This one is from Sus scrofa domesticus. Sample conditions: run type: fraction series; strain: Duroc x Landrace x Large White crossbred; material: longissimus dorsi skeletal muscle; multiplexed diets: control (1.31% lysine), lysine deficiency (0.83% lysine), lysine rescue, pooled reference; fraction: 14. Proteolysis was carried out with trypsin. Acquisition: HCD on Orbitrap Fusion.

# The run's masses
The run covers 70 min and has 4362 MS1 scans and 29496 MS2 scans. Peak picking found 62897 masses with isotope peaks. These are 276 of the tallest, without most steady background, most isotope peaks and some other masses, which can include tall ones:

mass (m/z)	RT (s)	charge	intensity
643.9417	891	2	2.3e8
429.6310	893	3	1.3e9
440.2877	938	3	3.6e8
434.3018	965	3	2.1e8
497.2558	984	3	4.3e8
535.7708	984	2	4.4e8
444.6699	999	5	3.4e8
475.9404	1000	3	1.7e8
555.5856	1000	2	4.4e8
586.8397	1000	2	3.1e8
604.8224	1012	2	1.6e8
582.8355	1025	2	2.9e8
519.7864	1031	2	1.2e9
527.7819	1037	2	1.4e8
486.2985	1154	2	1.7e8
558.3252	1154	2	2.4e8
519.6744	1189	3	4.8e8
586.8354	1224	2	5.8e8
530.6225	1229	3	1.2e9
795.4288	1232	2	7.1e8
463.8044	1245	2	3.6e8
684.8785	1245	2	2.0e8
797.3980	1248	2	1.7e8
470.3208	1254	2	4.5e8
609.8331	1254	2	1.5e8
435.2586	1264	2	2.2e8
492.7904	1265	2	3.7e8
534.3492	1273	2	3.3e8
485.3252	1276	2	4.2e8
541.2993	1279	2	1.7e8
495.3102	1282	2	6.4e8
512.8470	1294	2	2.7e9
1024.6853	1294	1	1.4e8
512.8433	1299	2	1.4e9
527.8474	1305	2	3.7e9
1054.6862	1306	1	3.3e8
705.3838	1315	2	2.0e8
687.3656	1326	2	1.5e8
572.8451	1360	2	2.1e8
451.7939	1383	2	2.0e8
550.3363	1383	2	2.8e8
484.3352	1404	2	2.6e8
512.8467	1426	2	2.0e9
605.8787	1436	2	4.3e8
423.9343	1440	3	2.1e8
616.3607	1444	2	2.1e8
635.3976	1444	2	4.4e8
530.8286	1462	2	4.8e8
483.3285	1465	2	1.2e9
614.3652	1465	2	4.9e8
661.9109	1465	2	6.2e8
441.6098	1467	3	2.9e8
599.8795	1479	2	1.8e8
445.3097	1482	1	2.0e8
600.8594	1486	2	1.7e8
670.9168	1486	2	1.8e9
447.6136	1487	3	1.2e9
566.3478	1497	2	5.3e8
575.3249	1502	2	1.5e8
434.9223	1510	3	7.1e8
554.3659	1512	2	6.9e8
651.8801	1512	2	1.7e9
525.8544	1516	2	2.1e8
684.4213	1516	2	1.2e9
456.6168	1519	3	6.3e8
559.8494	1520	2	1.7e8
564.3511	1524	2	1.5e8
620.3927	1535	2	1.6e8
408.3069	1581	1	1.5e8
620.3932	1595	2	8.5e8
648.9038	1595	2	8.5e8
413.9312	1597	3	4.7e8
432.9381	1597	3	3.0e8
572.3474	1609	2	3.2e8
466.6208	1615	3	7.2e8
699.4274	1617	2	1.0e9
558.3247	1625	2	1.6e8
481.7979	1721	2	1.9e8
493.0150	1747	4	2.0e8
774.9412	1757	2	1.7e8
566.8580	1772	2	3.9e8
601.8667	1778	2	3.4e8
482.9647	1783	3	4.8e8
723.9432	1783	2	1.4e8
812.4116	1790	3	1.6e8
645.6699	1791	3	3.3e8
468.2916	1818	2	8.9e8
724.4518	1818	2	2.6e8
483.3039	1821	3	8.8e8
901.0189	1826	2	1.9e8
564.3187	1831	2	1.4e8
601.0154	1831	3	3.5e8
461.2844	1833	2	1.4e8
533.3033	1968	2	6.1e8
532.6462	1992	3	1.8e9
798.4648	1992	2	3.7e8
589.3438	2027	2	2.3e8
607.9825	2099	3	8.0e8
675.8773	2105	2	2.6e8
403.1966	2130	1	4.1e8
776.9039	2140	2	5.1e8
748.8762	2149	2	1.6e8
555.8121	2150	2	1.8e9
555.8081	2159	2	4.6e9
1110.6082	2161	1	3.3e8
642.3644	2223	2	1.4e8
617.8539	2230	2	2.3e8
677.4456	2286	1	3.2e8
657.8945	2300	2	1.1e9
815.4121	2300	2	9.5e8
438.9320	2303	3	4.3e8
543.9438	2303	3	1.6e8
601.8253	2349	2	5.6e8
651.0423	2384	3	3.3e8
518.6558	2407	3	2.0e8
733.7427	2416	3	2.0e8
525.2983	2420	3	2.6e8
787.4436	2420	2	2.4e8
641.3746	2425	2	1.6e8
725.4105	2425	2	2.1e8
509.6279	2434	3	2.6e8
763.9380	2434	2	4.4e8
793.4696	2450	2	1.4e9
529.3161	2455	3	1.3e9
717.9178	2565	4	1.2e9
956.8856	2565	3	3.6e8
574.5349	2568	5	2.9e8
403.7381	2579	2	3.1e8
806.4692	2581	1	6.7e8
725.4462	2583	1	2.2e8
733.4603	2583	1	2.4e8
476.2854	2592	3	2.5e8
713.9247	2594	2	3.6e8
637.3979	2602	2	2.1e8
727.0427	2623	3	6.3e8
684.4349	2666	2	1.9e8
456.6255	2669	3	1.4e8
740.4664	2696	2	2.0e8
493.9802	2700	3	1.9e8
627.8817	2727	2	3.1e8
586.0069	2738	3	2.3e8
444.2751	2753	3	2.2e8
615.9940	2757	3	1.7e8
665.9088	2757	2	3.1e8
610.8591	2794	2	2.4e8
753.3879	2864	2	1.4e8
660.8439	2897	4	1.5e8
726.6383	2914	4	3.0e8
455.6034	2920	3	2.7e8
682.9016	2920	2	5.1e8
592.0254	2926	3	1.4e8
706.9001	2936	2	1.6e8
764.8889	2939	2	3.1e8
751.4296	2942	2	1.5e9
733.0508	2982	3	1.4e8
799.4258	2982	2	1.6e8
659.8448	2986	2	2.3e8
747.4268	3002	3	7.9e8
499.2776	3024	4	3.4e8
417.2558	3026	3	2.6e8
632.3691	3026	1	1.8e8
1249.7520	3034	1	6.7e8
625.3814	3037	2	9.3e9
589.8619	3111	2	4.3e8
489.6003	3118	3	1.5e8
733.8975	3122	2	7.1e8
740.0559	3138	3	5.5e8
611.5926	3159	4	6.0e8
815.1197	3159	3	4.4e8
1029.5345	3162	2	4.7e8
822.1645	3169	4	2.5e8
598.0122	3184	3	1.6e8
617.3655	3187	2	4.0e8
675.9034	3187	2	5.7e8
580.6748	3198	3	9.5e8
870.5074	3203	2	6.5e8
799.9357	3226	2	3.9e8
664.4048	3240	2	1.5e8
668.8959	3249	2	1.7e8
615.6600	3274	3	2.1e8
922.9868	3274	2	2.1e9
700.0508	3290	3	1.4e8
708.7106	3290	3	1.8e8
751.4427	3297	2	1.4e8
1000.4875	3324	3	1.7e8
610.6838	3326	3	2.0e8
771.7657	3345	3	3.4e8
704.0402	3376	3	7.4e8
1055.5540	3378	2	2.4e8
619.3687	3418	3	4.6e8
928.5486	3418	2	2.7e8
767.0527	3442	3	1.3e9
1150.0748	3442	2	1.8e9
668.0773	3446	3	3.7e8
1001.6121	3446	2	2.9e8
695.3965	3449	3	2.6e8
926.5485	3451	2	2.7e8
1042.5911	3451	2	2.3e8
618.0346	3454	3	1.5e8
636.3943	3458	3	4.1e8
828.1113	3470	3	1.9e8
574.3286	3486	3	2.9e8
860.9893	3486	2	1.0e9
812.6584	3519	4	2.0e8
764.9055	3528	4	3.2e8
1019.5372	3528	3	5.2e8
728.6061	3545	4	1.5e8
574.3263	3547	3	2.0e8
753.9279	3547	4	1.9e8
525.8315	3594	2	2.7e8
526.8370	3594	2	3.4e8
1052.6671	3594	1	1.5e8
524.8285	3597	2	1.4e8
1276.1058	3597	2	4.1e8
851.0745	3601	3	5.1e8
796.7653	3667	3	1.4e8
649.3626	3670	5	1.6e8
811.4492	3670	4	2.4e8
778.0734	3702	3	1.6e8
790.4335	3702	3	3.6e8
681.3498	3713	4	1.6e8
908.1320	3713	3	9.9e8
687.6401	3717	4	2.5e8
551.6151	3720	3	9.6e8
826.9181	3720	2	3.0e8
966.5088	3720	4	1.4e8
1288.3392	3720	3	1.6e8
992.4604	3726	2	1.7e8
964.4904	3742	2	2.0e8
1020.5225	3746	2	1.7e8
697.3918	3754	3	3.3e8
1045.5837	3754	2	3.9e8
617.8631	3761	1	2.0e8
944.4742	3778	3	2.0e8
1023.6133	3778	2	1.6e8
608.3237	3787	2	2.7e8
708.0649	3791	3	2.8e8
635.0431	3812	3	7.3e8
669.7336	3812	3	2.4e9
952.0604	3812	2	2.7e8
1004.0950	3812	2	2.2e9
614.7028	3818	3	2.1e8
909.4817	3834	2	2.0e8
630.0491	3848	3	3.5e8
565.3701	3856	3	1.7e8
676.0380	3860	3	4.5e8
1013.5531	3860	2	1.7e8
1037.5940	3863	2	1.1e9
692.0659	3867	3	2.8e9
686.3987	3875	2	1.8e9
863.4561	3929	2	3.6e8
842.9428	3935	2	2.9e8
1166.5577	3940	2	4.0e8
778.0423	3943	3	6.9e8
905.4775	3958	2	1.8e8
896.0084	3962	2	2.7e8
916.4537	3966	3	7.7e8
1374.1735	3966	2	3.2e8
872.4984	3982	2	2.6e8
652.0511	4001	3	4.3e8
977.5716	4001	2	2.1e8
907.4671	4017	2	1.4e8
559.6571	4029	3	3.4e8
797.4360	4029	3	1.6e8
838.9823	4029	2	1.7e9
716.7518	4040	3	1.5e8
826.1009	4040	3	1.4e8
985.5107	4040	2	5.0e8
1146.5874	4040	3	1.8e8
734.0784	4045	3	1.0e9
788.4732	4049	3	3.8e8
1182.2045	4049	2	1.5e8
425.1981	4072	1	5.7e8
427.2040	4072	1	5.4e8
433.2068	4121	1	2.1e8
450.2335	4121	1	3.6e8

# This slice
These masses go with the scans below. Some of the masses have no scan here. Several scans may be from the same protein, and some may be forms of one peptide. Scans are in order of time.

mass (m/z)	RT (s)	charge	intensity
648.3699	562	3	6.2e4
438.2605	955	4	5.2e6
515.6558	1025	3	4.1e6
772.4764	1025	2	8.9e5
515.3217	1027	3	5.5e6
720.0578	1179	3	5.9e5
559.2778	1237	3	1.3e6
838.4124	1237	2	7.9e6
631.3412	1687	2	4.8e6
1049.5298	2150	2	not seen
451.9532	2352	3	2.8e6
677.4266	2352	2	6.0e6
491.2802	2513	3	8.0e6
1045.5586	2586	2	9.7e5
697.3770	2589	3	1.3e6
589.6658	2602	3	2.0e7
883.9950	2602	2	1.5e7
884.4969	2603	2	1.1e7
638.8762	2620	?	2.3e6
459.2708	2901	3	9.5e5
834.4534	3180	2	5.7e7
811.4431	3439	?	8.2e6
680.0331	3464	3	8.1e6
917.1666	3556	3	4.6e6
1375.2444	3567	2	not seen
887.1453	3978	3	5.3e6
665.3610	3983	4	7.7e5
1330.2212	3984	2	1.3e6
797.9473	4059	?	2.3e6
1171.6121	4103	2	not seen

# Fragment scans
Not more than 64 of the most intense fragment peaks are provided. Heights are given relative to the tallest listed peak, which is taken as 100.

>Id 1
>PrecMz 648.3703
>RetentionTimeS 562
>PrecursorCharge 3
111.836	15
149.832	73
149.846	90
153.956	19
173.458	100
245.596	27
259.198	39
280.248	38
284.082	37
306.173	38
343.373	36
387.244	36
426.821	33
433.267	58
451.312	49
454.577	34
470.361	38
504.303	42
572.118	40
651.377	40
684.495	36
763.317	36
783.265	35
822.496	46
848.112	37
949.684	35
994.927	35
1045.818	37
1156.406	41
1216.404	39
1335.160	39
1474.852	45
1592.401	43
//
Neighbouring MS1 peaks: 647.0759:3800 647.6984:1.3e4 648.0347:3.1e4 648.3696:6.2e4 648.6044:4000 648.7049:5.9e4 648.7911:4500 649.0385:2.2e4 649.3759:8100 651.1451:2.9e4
Proposed peptide: no reliable match

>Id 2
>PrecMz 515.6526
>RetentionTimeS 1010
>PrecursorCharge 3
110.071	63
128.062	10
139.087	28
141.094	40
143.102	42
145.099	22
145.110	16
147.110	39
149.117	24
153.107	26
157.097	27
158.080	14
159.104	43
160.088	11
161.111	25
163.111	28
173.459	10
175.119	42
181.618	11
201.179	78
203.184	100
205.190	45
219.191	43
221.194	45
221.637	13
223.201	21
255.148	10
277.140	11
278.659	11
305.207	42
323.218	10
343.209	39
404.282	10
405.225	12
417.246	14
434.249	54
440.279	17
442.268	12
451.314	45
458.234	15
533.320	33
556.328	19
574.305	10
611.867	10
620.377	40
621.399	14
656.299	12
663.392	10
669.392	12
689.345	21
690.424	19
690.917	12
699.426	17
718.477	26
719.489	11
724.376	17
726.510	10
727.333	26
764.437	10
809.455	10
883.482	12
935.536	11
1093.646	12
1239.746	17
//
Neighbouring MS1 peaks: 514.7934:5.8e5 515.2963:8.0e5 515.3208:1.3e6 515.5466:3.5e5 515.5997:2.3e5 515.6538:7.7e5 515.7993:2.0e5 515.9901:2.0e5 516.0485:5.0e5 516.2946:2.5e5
Proposed peptide: [+304.2054]-EVHRPGLK[+304.2054] as its M+1 isotope, 95%
From: Ribosomal protein L3 like (RPL3L, A0A4X1VXP2)
Annotated peaks: immonium H = 110.071, b4-NH3(2+) = 405.225, b1 = 434.249, y1 = 451.314, b2 = 533.320, y4 = 718.477, b4-NH3 = 809.455, b7 = 1093.646

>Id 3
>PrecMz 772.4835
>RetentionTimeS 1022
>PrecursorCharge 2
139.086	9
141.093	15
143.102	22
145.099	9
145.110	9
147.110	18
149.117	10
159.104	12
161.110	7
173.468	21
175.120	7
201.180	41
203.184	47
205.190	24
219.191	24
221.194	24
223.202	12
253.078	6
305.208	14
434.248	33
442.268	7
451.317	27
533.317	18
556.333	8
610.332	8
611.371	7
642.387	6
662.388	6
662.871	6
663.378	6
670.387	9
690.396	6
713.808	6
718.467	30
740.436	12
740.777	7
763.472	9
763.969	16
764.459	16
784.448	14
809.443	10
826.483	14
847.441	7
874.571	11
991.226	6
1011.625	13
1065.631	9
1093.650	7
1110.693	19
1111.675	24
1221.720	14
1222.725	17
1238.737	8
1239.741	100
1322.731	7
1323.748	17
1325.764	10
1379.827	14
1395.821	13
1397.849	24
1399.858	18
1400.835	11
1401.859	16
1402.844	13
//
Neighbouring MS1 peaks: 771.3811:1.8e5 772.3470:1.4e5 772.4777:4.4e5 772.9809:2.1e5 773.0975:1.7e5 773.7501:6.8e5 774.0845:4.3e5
Proposed peptide: [+304.2054]-EVHRPGLK[+304.2054], 90%
From: Ribosomal protein L3 like (RPL3L, A0A4X1VXP2)
Annotated peaks: cleaved tag = 305.208, b1 = 434.248, y1 = 451.317, b2 = 533.317, a3 = 642.387, b3 = 670.387, y4 = 718.467, p-H2O(2+) = 763.472, p-NH3(2+) = 763.969, b4-NH3 = 809.443, b4 = 826.483, y5 = 874.571, y6 = 1011.625, a7 = 1065.631, b7 = 1093.650, y7 = 1110.693

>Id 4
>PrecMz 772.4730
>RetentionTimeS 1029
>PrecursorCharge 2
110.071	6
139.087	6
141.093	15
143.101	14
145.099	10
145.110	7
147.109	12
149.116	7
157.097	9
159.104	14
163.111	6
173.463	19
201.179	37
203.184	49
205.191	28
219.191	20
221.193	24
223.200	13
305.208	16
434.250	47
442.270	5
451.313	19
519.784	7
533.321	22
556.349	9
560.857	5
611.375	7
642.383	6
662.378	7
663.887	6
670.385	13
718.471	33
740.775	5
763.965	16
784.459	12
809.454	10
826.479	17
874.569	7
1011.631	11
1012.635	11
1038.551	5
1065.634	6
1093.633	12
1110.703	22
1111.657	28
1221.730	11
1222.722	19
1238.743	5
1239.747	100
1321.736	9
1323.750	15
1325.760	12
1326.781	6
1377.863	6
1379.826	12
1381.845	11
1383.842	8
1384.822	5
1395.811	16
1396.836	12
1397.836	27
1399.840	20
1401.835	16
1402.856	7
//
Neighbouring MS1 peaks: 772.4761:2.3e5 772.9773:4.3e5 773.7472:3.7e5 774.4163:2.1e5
Same precursor as scan 3 and at about the same time. Recurring here: that scan's b3, b4, b7, y1, y4, y5, y6 and y7.
Proposed peptide: [+304.2054]-EVHRPGLK[+304.2054], 98%
From: Ribosomal protein L3 like (RPL3L, A0A4X1VXP2)
Annotated peaks: immonium H = 110.071, cleaved tag = 305.208, b1 = 434.250, y1 = 451.313, b2 = 533.321, a3 = 642.383, b3 = 670.385, y4 = 718.471, p-NH3(2+) = 763.965, b4-NH3 = 809.454, b4 = 826.479, y5 = 874.569, y6 = 1011.631, y6 iso1 = 1012.635, a7 = 1065.634, b7 = 1093.633, y7 = 1110.703

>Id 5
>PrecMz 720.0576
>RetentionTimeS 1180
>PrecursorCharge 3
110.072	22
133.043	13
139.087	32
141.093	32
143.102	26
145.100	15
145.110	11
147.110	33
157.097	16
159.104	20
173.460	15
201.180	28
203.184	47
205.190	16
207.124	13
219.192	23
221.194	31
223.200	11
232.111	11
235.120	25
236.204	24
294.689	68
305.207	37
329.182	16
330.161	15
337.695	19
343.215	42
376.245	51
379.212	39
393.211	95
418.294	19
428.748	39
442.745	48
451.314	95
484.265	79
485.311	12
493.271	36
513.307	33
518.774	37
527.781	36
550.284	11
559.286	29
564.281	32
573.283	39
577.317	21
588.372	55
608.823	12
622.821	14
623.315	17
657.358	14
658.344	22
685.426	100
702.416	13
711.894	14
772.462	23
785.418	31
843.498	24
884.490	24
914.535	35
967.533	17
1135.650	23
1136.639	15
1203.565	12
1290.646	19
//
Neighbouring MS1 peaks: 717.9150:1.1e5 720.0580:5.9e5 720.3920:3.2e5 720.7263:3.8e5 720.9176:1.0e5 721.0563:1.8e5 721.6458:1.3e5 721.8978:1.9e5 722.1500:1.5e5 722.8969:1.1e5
Proposed peptide: [+304.2054]-AHSGQVTC[+57.0215]VAASPHK[+304.2054], 99%
From: Methylosome protein WDR77 (A0A480YSR3)
Annotated peaks: immonium H = 110.072, immonium C(cam) = 133.043, int(PH-CO) = 207.124, int(PH) = 235.120, y2(2+) = 294.689, b4(2+) = 329.182, y3(2+) = 343.215, b1 = 376.245, b5(2+) = 393.211, b6(2+) = 442.745, y1 = 451.314, b7-H2O(2+) = 484.265, a2 = 485.311, b7(2+) = 493.271, b2 = 513.307, b8-H2O(2+) = 564.281, b8(2+) = 573.283, y2 = 588.372, b9(2+) = 622.821, b4 = 657.358, b10(2+) = 658.344, y3 = 685.426, y4 = 772.462, b5 = 785.418, y5 = 843.498, b6 = 884.490, y6 = 914.535, b7-H2O = 967.533

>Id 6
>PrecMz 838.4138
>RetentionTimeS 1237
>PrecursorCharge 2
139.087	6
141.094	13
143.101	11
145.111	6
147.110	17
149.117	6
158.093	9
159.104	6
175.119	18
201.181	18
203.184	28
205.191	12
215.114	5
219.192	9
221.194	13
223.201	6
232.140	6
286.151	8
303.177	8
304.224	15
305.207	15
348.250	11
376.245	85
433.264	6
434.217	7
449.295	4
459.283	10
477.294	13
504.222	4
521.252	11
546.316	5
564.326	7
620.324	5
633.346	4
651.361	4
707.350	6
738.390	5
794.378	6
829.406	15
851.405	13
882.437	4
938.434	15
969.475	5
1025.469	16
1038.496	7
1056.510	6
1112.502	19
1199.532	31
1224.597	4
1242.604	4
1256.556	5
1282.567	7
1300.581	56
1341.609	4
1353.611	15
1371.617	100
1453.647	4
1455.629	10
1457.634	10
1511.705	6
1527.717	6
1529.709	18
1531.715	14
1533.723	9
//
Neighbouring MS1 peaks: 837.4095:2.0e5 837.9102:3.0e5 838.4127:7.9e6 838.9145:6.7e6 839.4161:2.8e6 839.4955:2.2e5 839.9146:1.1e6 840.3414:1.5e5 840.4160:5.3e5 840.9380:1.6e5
Proposed peptide: [+304.2054]-ATSSSSGSSVSMAGR, 99%
From: Lamin-B2 (A0A8D1BXB3)
Annotated peaks: y1-NH3 = 158.093, y1 = 175.119, y2-NH3 = 215.114, y2 = 232.140, y3-NH3 = 286.151, y3 = 303.177, a1 = 348.250, b1 = 376.245, y4 = 434.217, b2-H2O = 459.283, b2 = 477.294, y5-NH3 = 504.222, y5 = 521.252, b3-H2O = 546.316, b3 = 564.326, y6 = 620.324, b4-H2O = 633.346, b4 = 651.361, y7 = 707.350, b5 = 738.390, y8 = 794.378, p-H2O(2+) = 829.406, y9 = 851.405, b7 = 882.437, y10 = 938.434, b8 = 969.475, y11 = 1025.469, b9-H2O = 1038.496, b9 = 1056.510, y12 = 1112.502, y13 = 1199.532, b11-H2O = 1224.597, b11 = 1242.604, y14-H2O = 1282.567, y14 = 1300.581

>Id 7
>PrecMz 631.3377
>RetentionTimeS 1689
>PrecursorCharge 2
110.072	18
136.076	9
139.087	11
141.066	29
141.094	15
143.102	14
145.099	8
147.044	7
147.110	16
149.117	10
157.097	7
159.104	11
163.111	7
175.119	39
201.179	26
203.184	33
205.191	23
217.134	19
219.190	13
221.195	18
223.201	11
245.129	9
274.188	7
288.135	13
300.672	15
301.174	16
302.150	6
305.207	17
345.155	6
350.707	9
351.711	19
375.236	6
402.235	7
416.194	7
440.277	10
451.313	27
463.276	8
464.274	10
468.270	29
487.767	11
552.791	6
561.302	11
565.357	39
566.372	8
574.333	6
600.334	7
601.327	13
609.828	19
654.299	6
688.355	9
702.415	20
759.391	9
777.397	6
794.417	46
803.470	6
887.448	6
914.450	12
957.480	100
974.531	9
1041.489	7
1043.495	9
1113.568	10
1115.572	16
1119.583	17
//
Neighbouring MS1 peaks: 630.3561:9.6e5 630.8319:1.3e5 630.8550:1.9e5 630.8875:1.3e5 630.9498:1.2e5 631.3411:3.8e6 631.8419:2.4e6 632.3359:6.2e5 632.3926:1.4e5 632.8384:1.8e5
Proposed peptide: [+304.2054]-YYGAQTVR, 98%
From: Fumarate hydratase, mitochondrial (FH, P10173)
Annotated peaks: immonium Y = 136.076, y1 = 175.119, y2 = 274.188, y3 = 375.236, a1 = 440.277, b1 = 468.270, y5 = 574.333, b3 = 688.355, b4 = 759.391, y7-NH3 = 777.397, y7 = 794.417, b5 = 887.448

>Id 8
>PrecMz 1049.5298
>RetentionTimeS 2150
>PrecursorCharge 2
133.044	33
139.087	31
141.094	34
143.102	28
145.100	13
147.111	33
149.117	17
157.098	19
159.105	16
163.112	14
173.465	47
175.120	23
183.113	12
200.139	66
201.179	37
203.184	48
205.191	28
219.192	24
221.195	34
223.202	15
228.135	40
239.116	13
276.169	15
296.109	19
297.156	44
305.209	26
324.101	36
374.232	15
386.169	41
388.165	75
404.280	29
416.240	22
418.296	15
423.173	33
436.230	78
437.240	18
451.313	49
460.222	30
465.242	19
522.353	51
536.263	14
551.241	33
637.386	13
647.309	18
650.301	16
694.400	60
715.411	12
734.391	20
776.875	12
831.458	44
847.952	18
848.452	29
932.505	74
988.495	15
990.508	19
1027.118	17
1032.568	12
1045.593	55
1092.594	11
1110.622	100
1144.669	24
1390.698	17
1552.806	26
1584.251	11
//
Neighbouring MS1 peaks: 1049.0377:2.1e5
Proposed peptide: unassigned

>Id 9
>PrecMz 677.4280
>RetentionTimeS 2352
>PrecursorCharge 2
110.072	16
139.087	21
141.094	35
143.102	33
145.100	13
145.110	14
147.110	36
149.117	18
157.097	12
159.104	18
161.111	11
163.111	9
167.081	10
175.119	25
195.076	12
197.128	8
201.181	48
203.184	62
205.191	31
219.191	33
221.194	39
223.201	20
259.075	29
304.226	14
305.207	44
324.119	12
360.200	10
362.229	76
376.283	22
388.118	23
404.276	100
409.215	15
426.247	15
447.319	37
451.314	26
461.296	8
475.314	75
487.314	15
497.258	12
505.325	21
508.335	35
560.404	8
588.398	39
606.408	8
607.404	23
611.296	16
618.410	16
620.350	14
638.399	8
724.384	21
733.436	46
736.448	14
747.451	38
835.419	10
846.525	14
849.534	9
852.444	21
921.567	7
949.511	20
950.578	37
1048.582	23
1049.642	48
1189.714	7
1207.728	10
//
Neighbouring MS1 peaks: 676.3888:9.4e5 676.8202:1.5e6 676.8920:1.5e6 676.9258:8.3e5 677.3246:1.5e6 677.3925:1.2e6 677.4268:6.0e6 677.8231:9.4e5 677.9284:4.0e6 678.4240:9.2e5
Proposed peptide: [+304.2054]-VTLEVGK[+304.2054], 99%
From: Endothelial differentiation-related factor 1 (EDF1, A0A4X1SDK4)
Annotated peaks: a1 = 376.283, b1 = 404.276, y1 = 451.314, b2-H2O = 487.314, b2 = 505.325, y2 = 508.335, y3 = 607.404, b3 = 618.410, y4 = 736.448, b4 = 747.451, b5 = 846.525, y5 = 849.534, y6 = 950.578

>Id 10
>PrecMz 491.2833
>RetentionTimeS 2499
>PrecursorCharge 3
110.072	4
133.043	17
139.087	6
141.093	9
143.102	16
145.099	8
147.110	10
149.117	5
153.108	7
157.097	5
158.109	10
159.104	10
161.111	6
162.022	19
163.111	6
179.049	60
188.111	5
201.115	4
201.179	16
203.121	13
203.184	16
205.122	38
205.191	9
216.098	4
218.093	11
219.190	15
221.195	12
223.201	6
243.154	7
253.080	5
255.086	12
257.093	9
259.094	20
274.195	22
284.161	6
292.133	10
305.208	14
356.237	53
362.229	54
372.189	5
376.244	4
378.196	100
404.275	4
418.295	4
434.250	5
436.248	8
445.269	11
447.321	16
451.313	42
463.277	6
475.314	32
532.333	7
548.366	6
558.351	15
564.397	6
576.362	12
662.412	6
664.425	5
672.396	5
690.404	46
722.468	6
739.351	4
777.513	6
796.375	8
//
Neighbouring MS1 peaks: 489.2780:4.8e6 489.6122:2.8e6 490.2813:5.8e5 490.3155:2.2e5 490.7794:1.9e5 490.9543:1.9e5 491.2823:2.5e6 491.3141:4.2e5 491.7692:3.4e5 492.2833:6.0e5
Proposed peptide: no reliable match

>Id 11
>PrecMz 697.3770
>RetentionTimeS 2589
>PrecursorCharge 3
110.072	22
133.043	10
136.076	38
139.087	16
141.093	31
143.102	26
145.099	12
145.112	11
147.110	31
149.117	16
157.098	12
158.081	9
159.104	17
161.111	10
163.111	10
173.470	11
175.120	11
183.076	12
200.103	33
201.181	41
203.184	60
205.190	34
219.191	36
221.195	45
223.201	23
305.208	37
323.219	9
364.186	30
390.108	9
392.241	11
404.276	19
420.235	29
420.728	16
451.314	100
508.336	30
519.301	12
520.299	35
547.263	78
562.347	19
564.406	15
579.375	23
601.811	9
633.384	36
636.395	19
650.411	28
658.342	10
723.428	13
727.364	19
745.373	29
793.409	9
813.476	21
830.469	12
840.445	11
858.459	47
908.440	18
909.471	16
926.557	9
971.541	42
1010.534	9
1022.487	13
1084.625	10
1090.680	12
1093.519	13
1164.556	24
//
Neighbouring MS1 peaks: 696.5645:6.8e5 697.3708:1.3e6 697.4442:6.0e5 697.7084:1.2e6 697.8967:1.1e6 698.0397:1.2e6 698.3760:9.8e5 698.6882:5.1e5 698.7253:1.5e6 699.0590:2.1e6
Proposed peptide: [+304.2054]-SQIC[+57.0215]DNAALYAQK[+304.2054], 99%
From: Exportin-2 (CSE1L, A0A0B8RZM8)
Annotated peaks: immonium C(cam) = 133.043, immonium Y = 136.076, int(C[+57.0215]DN) = 390.108, b1 = 392.241, y1 = 451.314, b2 = 520.299, y2-NH3 = 562.347, y2 = 579.375, b3 = 633.384, y3 = 650.411, b4 = 793.409, y4 = 813.476, b5 = 908.440, y5 = 926.557, b6 = 1022.487, b7 = 1093.519, b8 = 1164.556

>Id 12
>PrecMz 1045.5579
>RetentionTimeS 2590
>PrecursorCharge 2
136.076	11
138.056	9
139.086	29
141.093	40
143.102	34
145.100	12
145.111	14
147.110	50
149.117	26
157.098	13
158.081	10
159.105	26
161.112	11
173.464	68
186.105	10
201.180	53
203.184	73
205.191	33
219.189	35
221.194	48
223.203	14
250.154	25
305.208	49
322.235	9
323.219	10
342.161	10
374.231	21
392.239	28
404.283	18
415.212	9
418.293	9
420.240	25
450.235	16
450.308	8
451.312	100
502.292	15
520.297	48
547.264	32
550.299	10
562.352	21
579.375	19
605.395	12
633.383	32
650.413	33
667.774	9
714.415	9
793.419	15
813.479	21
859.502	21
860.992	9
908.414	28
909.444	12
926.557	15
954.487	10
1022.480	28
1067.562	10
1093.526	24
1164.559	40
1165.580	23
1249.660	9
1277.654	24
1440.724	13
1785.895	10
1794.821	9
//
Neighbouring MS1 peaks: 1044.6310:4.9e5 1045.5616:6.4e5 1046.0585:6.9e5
Same neutral mass as scan 11, at another charge and at about the same time. Shared peaks include scan 11's b6, b7, b8, y1, y2, y3, y4 and y5.
Proposed peptide: [+304.2054]-SQIC[+57.0215]DNAALYAQK[+304.2054], 99%
From: Exportin-2 (CSE1L, A0A0B8RZM8)
Annotated peaks: immonium Y = 136.076, b1 = 392.239, y1 = 451.312, b2-H2O = 502.292, b2 = 520.297, y2-NH3 = 562.352, y2 = 579.375, a3 = 605.395, b3 = 633.383, y3 = 650.413, b4 = 793.419, y4 = 813.479, y5 = 926.557, b6 = 1022.480, b7 = 1093.526, b8 = 1164.559, b9 = 1277.654, b10 = 1440.724

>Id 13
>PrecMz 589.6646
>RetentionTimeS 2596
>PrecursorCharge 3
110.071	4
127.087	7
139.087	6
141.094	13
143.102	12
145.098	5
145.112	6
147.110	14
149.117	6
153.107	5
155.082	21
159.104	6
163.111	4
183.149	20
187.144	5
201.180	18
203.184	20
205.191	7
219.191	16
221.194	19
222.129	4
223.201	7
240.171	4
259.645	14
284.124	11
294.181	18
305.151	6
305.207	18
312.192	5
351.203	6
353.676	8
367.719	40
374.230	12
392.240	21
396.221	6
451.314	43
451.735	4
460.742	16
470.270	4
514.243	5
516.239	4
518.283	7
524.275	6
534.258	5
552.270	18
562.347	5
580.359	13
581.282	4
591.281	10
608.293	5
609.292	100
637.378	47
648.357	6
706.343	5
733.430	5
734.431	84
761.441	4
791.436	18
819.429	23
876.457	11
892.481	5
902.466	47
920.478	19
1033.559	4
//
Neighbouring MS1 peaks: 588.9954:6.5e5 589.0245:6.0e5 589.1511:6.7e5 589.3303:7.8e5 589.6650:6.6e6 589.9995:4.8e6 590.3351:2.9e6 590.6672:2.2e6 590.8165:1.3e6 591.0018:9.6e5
Proposed peptide: [+304.2054]-SC[+57.0215]GPITLPGEK[+304.2054], 99%
From: Voltage-dependent calcium channel gamma-1 subunit (CACNG1, Q2MJQ7)
Annotated peaks: int(GP-CO) = 127.087, int(GP) = 155.082, int(PGE) = 284.124, int(PIT-H2O) = 294.181, int(PIT) = 312.192, y4(2+) = 367.719, b1 = 392.240, y1 = 451.314, a2 = 524.275, b2-H2O = 534.258, b2 = 552.270, y2-H2O = 562.347, y2 = 580.359, b3-H2O = 591.281, b3 = 609.292, y3 = 637.378, b4 = 706.343, y4 = 734.431, a5 = 791.436, b5 = 819.429, a6 = 892.481, b6-H2O = 902.466, b6 = 920.478, b7 = 1033.559

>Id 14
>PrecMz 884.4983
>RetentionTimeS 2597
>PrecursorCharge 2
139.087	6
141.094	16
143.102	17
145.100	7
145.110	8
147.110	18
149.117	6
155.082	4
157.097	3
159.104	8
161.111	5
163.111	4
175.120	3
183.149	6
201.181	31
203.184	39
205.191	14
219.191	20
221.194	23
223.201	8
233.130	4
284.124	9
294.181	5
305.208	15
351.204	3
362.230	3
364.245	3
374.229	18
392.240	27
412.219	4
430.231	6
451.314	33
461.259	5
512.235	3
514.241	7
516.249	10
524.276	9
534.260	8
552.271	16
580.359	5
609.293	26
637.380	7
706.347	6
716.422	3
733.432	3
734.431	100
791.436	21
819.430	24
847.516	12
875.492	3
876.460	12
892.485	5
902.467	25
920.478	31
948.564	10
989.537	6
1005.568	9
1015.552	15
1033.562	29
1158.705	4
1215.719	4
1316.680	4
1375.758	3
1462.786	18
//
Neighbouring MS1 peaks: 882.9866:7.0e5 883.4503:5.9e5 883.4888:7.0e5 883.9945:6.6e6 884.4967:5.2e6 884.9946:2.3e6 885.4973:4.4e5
Proposed peptide: [+304.2054]-SC[+57.0215]GPITLPGEK[+304.2054] as its M+1 isotope, 99%
From: Voltage-dependent calcium channel gamma-1 subunit (CACNG1, Q2MJQ7)
Annotated peaks: int(GP) = 155.082, int(PGE) = 284.124, a1 = 364.245, b1 = 392.240, y1 = 451.314, a2 = 524.276, b2-H2O = 534.260, b2 = 552.271, y2 = 580.359, b3 = 609.293, y3 = 637.380, b4 = 706.347, y4-H2O = 716.422, y4 = 734.431, a5 = 791.436, b5 = 819.430, y5 = 847.516, p-NH3(2+) = 875.492, a6 = 892.485, b6-H2O = 902.467, b6 = 920.478, y6 = 948.564, a7 = 1005.568, b7-H2O = 1015.552, b7 = 1033.562, y8 = 1158.705, y9 = 1215.719, b10 = 1316.680, y10 = 1375.758

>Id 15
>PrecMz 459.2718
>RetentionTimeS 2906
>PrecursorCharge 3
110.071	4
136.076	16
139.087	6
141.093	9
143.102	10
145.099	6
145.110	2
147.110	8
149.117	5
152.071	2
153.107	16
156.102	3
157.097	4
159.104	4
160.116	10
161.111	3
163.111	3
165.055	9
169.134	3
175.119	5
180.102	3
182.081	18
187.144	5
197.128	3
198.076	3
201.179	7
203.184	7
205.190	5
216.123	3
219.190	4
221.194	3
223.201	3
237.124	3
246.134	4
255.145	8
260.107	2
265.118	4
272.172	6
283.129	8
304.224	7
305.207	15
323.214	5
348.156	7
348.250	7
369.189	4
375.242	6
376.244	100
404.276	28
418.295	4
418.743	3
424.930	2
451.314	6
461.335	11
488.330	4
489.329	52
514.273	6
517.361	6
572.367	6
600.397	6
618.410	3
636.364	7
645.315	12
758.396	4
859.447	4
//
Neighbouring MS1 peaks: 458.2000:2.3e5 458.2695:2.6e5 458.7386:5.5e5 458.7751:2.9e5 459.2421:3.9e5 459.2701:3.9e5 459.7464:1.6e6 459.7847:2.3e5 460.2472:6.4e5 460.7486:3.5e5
Proposed peptide: [+304.2054]-VITIMQNPR, 99%
From: Small ribosomal subunit protein uS13 (RPS18, P62272)
Annotated peaks: y1 = 175.119, y2-NH3 = 255.145, y2 = 272.172, y3-NH3 = 369.189, b1 = 404.276, y4 = 514.273, b2 = 517.361, b3-H2O = 600.397, b3 = 618.410, y5 = 645.315, y6 = 758.396, y7 = 859.447

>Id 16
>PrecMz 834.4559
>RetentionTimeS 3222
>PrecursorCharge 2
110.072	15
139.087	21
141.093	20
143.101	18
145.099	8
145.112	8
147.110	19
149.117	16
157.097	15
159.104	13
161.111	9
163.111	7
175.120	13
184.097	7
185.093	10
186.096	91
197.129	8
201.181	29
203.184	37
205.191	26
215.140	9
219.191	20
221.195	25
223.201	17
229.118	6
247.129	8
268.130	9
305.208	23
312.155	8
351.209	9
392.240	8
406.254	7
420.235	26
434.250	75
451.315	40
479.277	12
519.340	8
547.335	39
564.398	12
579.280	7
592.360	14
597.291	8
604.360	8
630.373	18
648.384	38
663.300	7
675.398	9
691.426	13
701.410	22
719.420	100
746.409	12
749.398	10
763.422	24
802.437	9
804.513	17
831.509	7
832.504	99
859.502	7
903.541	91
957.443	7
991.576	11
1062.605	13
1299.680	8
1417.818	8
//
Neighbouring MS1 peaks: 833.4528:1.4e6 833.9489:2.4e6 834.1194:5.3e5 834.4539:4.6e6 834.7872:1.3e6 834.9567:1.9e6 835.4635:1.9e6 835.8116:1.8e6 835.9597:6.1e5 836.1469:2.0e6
Proposed peptide: unassigned

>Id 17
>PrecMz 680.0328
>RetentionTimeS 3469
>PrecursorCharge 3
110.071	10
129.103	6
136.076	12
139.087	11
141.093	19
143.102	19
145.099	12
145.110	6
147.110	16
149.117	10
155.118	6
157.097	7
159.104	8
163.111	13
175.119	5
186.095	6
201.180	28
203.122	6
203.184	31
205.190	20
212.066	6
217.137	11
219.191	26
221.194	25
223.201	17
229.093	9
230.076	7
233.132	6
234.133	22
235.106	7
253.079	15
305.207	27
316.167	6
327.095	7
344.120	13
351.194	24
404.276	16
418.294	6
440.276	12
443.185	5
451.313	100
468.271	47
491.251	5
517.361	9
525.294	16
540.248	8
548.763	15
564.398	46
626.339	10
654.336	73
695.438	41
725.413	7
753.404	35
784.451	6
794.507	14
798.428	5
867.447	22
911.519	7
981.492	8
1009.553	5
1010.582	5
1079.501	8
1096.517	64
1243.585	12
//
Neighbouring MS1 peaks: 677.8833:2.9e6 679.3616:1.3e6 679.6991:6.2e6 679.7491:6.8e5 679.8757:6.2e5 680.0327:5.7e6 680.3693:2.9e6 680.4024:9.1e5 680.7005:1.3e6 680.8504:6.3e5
Proposed peptide: [+304.2054]-YGEVNNDFVMLK[+304.2054] as its M+1 isotope, 99%
From: Ribosomal protein L3 like (RPL3L, A0A4X1VXP2)
Annotated peaks: immonium Y = 136.076, int(NN) = 229.093, int(ND) = 230.076, int(NND) = 344.120, a1 = 440.276, int(VNND) = 443.185, y1 = 451.313, b1 = 468.271, b2 = 525.294, y2 = 564.398, a3 = 626.339, b3 = 654.336, y3 = 695.438, a4 = 725.413, b4 = 753.404, y4 = 794.507, b5 = 867.447, b6 = 981.492, b7 = 1096.517, b8 = 1243.585

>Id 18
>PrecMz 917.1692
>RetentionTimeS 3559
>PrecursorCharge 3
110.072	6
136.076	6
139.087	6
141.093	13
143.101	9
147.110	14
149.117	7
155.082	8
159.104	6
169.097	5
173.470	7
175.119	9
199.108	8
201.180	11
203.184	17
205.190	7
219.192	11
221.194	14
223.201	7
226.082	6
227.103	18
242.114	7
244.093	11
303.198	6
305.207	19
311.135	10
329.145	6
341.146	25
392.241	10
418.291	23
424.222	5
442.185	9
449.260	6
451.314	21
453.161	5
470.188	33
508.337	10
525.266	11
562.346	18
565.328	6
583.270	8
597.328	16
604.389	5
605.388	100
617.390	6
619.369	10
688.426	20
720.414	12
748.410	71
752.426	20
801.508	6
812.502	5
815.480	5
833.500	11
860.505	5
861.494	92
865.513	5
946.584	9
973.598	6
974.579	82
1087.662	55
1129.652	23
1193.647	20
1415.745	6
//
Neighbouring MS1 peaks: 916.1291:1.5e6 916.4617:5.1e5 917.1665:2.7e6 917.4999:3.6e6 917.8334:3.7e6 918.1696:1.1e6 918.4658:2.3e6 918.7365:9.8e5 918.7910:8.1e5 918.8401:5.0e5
Proposed peptide: [+304.2054]-SGLGELILPENEPGSSIM[+15.9949]PGK[+304.2054], 99%
From: Fumarate hydratase, mitochondrial (FH, P10173)
Annotated peaks: int(PG) = 155.082, int(PE-CO) = 199.108, int(EN-H2O) = 226.082, int(PE) = 227.103, int(PGS) = 242.114, int(EN) = 244.093, y3(2+) = 303.198, int(PGSS) = 329.145, int(PEN) = 341.146, b1 = 392.241, b2 = 449.260, y1 = 451.314, int(PENE) = 470.188, y2 = 508.337, b3 = 562.346, y9-CH4SO(2+) = 565.328, y9(2+) = 597.328, y3 = 605.388, b4 = 619.369, y4-CH4SO = 688.426, a5 = 720.414, b5 = 748.410, y4 = 752.426, y5-CH4SO = 801.508, a6 = 833.500, b6 = 861.494, y5 = 865.513, a7 = 946.584, b7 = 974.579, b8 = 1087.662, y9-CH4SO = 1129.652, y9 = 1193.647

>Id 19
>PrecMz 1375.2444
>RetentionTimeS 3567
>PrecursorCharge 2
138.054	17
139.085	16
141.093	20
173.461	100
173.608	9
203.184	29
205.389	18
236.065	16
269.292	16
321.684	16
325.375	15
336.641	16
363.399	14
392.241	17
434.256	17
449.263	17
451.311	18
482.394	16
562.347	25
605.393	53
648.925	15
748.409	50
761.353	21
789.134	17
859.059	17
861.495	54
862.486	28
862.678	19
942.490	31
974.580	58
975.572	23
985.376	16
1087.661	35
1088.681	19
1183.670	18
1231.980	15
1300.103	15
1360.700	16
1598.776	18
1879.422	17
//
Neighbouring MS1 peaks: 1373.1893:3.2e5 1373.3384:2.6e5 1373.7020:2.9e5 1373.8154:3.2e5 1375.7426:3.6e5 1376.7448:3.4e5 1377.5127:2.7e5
The same neutral mass as scan 18, in a different charge state and at about the same time. The peaks in common include that scan's b2, b3, b5, b6, b7, b8, y1 and y3.
Proposed peptide: [+304.2054]-SGLGELILPENEPGSSIM[+15.9949]PGK[+304.2054], 90%
From: Fumarate hydratase, mitochondrial (FH, P10173)
Annotated peaks: b1 = 392.241, b2 = 449.263, y1 = 451.311, b3 = 562.347, y3 = 605.393, b5 = 748.409, b6 = 861.495, b7 = 974.580, y7-CH4SO = 975.572, b8 = 1087.661

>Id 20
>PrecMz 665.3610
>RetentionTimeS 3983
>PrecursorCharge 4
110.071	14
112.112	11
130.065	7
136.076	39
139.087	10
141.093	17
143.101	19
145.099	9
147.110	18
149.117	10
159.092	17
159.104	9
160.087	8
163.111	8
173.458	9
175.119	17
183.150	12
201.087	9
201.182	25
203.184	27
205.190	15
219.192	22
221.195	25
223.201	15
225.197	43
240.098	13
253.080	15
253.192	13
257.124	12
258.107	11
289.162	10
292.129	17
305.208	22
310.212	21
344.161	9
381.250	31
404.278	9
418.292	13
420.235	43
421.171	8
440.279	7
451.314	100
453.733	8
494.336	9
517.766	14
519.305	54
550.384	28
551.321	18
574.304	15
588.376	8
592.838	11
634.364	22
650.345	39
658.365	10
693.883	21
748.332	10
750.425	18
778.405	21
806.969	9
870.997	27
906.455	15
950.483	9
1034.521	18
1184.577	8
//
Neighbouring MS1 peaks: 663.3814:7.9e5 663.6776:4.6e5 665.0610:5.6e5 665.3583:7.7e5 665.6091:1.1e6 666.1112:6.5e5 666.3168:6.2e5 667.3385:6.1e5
Proposed peptide: [+304.2054]-DVMQQQLAEYQELLDVK[+304.2054], 99%
From: Lamin-B2 (A0A8D1BXB3)
Annotated peaks: immonium Y = 136.076, b1 = 420.235, int(EYQ) = 421.171, y1 = 451.314, b2 = 519.305, y2 = 550.384, b3 = 650.345, b4 = 778.405, b5 = 906.455, b6 = 1034.521

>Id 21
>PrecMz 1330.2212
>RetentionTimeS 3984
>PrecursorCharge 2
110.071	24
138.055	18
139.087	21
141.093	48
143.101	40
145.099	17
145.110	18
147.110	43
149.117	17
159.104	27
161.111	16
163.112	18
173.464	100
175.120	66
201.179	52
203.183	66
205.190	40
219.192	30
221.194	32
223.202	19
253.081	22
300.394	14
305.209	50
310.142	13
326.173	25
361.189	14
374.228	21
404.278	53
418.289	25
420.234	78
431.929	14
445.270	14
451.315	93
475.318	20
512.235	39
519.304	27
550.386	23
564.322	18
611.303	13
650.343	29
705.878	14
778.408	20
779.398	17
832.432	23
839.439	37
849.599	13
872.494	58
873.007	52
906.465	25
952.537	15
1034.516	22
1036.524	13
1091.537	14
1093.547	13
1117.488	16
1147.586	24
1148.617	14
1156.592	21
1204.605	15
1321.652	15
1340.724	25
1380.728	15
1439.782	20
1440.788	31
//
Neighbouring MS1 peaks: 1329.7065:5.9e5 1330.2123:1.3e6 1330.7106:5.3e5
Proposed peptide: [+304.2054]-DVMQQQLAEYQELLDVK[+304.2054] as its M+1 isotope, 99%
From: Lamin-B2 (A0A8D1BXB3)
Annotated peaks: cleaved tag = 305.209, b1 = 420.234, y1 = 451.315, b2 = 519.304, y2 = 550.386, b3 = 650.343, b4 = 778.408, b5 = 906.465, b6 = 1034.516, b7 = 1147.586, y9 = 1440.788

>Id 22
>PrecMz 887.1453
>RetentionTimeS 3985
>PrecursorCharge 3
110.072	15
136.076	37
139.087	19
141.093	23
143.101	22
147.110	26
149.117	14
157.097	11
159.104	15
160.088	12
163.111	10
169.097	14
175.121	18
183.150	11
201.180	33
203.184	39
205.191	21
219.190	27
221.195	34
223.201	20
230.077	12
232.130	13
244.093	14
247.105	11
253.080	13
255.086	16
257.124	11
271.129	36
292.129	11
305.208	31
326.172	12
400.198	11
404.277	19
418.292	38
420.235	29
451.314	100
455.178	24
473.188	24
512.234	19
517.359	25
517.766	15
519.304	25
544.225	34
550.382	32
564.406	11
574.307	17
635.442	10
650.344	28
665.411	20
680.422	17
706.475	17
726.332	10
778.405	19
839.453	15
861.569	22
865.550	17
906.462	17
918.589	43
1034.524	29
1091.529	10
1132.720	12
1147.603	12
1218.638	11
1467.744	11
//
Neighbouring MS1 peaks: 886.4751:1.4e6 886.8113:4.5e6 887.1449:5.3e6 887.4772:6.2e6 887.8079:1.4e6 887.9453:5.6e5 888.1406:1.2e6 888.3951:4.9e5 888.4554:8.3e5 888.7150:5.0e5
Proposed peptide: [+304.2054]-DVMQQQLAEYQELLDVK[+304.2054] as its M+1 isotope, 98%
From: Lamin-B2 (A0A8D1BXB3)
Annotated peaks: immonium Y = 136.076, b1 = 420.235, y1 = 451.314, b2 = 519.304, y2 = 550.382, b3 = 650.344, y3 = 665.411, b4 = 778.405, b5 = 906.462, b6 = 1034.524, b7 = 1147.603, b8 = 1218.638

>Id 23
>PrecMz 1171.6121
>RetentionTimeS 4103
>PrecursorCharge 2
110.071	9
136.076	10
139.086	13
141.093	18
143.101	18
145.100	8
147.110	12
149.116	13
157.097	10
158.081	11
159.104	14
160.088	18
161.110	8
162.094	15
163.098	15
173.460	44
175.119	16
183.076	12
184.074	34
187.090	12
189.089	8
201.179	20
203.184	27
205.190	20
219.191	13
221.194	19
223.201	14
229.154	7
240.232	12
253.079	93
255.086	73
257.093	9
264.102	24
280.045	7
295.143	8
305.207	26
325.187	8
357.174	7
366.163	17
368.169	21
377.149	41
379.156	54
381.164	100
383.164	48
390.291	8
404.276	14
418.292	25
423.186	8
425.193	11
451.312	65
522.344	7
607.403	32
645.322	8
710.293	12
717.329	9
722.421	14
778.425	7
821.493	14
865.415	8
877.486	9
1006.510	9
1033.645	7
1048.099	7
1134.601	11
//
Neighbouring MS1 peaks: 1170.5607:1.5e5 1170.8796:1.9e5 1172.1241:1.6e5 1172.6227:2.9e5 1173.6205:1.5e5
Proposed peptide: unknown

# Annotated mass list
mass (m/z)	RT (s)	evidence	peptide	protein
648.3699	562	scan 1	unknown	-
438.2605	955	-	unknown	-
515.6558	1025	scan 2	[+304.2054]-EVHRPGLK[+304.2054] as its M+1 isotope	RPL3L
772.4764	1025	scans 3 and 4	[+304.2054]-EVHRPGLK[+304.2054]	RPL3L
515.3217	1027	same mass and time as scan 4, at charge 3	[+304.2054]-EVHRPGLK[+304.2054]	RPL3L
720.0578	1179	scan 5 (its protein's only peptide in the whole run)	[+304.2054]-AHSGQVTC[+57.0215]VAASPHK[+304.2054]	Methylosome protein WDR77 (A0A480YSR3) (rests on one peptide)
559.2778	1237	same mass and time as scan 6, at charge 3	[+304.2054]-ATSSSSGSSVSMAGR	Lamin-B2 (A0A8D1BXB3)
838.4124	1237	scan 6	[+304.2054]-ATSSSSGSSVSMAGR	Lamin-B2 (A0A8D1BXB3)
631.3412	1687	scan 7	[+304.2054]-YYGAQTVR	FH
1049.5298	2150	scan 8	unknown	-
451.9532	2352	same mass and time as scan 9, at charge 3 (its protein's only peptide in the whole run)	[+304.2054]-VTLEVGK[+304.2054]	EDF1 (rests on one peptide)
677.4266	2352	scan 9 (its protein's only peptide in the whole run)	[+304.2054]-VTLEVGK[+304.2054]	EDF1 (rests on one peptide)
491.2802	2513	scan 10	unknown	-
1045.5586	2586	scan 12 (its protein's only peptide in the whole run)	[+304.2054]-SQIC[+57.0215]DNAALYAQK[+304.2054]	CSE1L (rests on one peptide)
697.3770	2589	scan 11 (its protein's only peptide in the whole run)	[+304.2054]-SQIC[+57.0215]DNAALYAQK[+304.2054]	CSE1L (rests on one peptide)
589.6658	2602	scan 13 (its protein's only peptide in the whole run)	[+304.2054]-SC[+57.0215]GPITLPGEK[+304.2054]	CACNG1 (rests on one peptide)
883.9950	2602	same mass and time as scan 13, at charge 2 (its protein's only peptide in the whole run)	[+304.2054]-SC[+57.0215]GPITLPGEK[+304.2054]	CACNG1 (rests on one peptide)
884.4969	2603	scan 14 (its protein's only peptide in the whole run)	[+304.2054]-SC[+57.0215]GPITLPGEK[+304.2054] as its M+1 isotope	CACNG1 (rests on one peptide)
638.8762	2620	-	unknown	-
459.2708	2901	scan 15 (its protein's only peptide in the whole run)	[+304.2054]-VITIMQNPR	RPS18 (rests on one peptide)
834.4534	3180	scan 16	unknown	-
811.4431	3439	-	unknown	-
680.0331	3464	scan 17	[+304.2054]-YGEVNNDFVMLK[+304.2054] as its M+1 isotope	RPL3L
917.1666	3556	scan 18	[+304.2054]-SGLGELILPENEPGSSIM[+15.9949]PGK[+304.2054]	FH
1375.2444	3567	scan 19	[+304.2054]-SGLGELILPENEPGSSIM[+15.9949]PGK[+304.2054]	FH
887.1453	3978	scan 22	[+304.2054]-DVMQQQLAEYQELLDVK[+304.2054] as its M+1 isotope	Lamin-B2 (A0A8D1BXB3)
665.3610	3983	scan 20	[+304.2054]-DVMQQQLAEYQELLDVK[+304.2054]	Lamin-B2 (A0A8D1BXB3)
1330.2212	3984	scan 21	[+304.2054]-DVMQQQLAEYQELLDVK[+304.2054] as its M+1 isotope	Lamin-B2 (A0A8D1BXB3)
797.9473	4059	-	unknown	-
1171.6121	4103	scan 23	unknown	-

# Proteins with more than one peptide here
- Scans 2, 3, 4 and 17: 2 peptides of Ribosomal protein L3 like (RPL3L, A0A4X1VXP2). These scans cover residues 75-82 and 339-350 of its 423 residues.
- Scans 6, 20, 21 and 22: 2 peptides of Lamin-B2 (A0A8D1BXB3). These scans cover residues 371-387 and 423-437 of its 742 residues.
- Scans 7, 18 and 19: 2 peptides of Fumarate hydratase, mitochondrial (FH, P10173). These scans cover residues 69-76 and 353-373 of its 512 residues.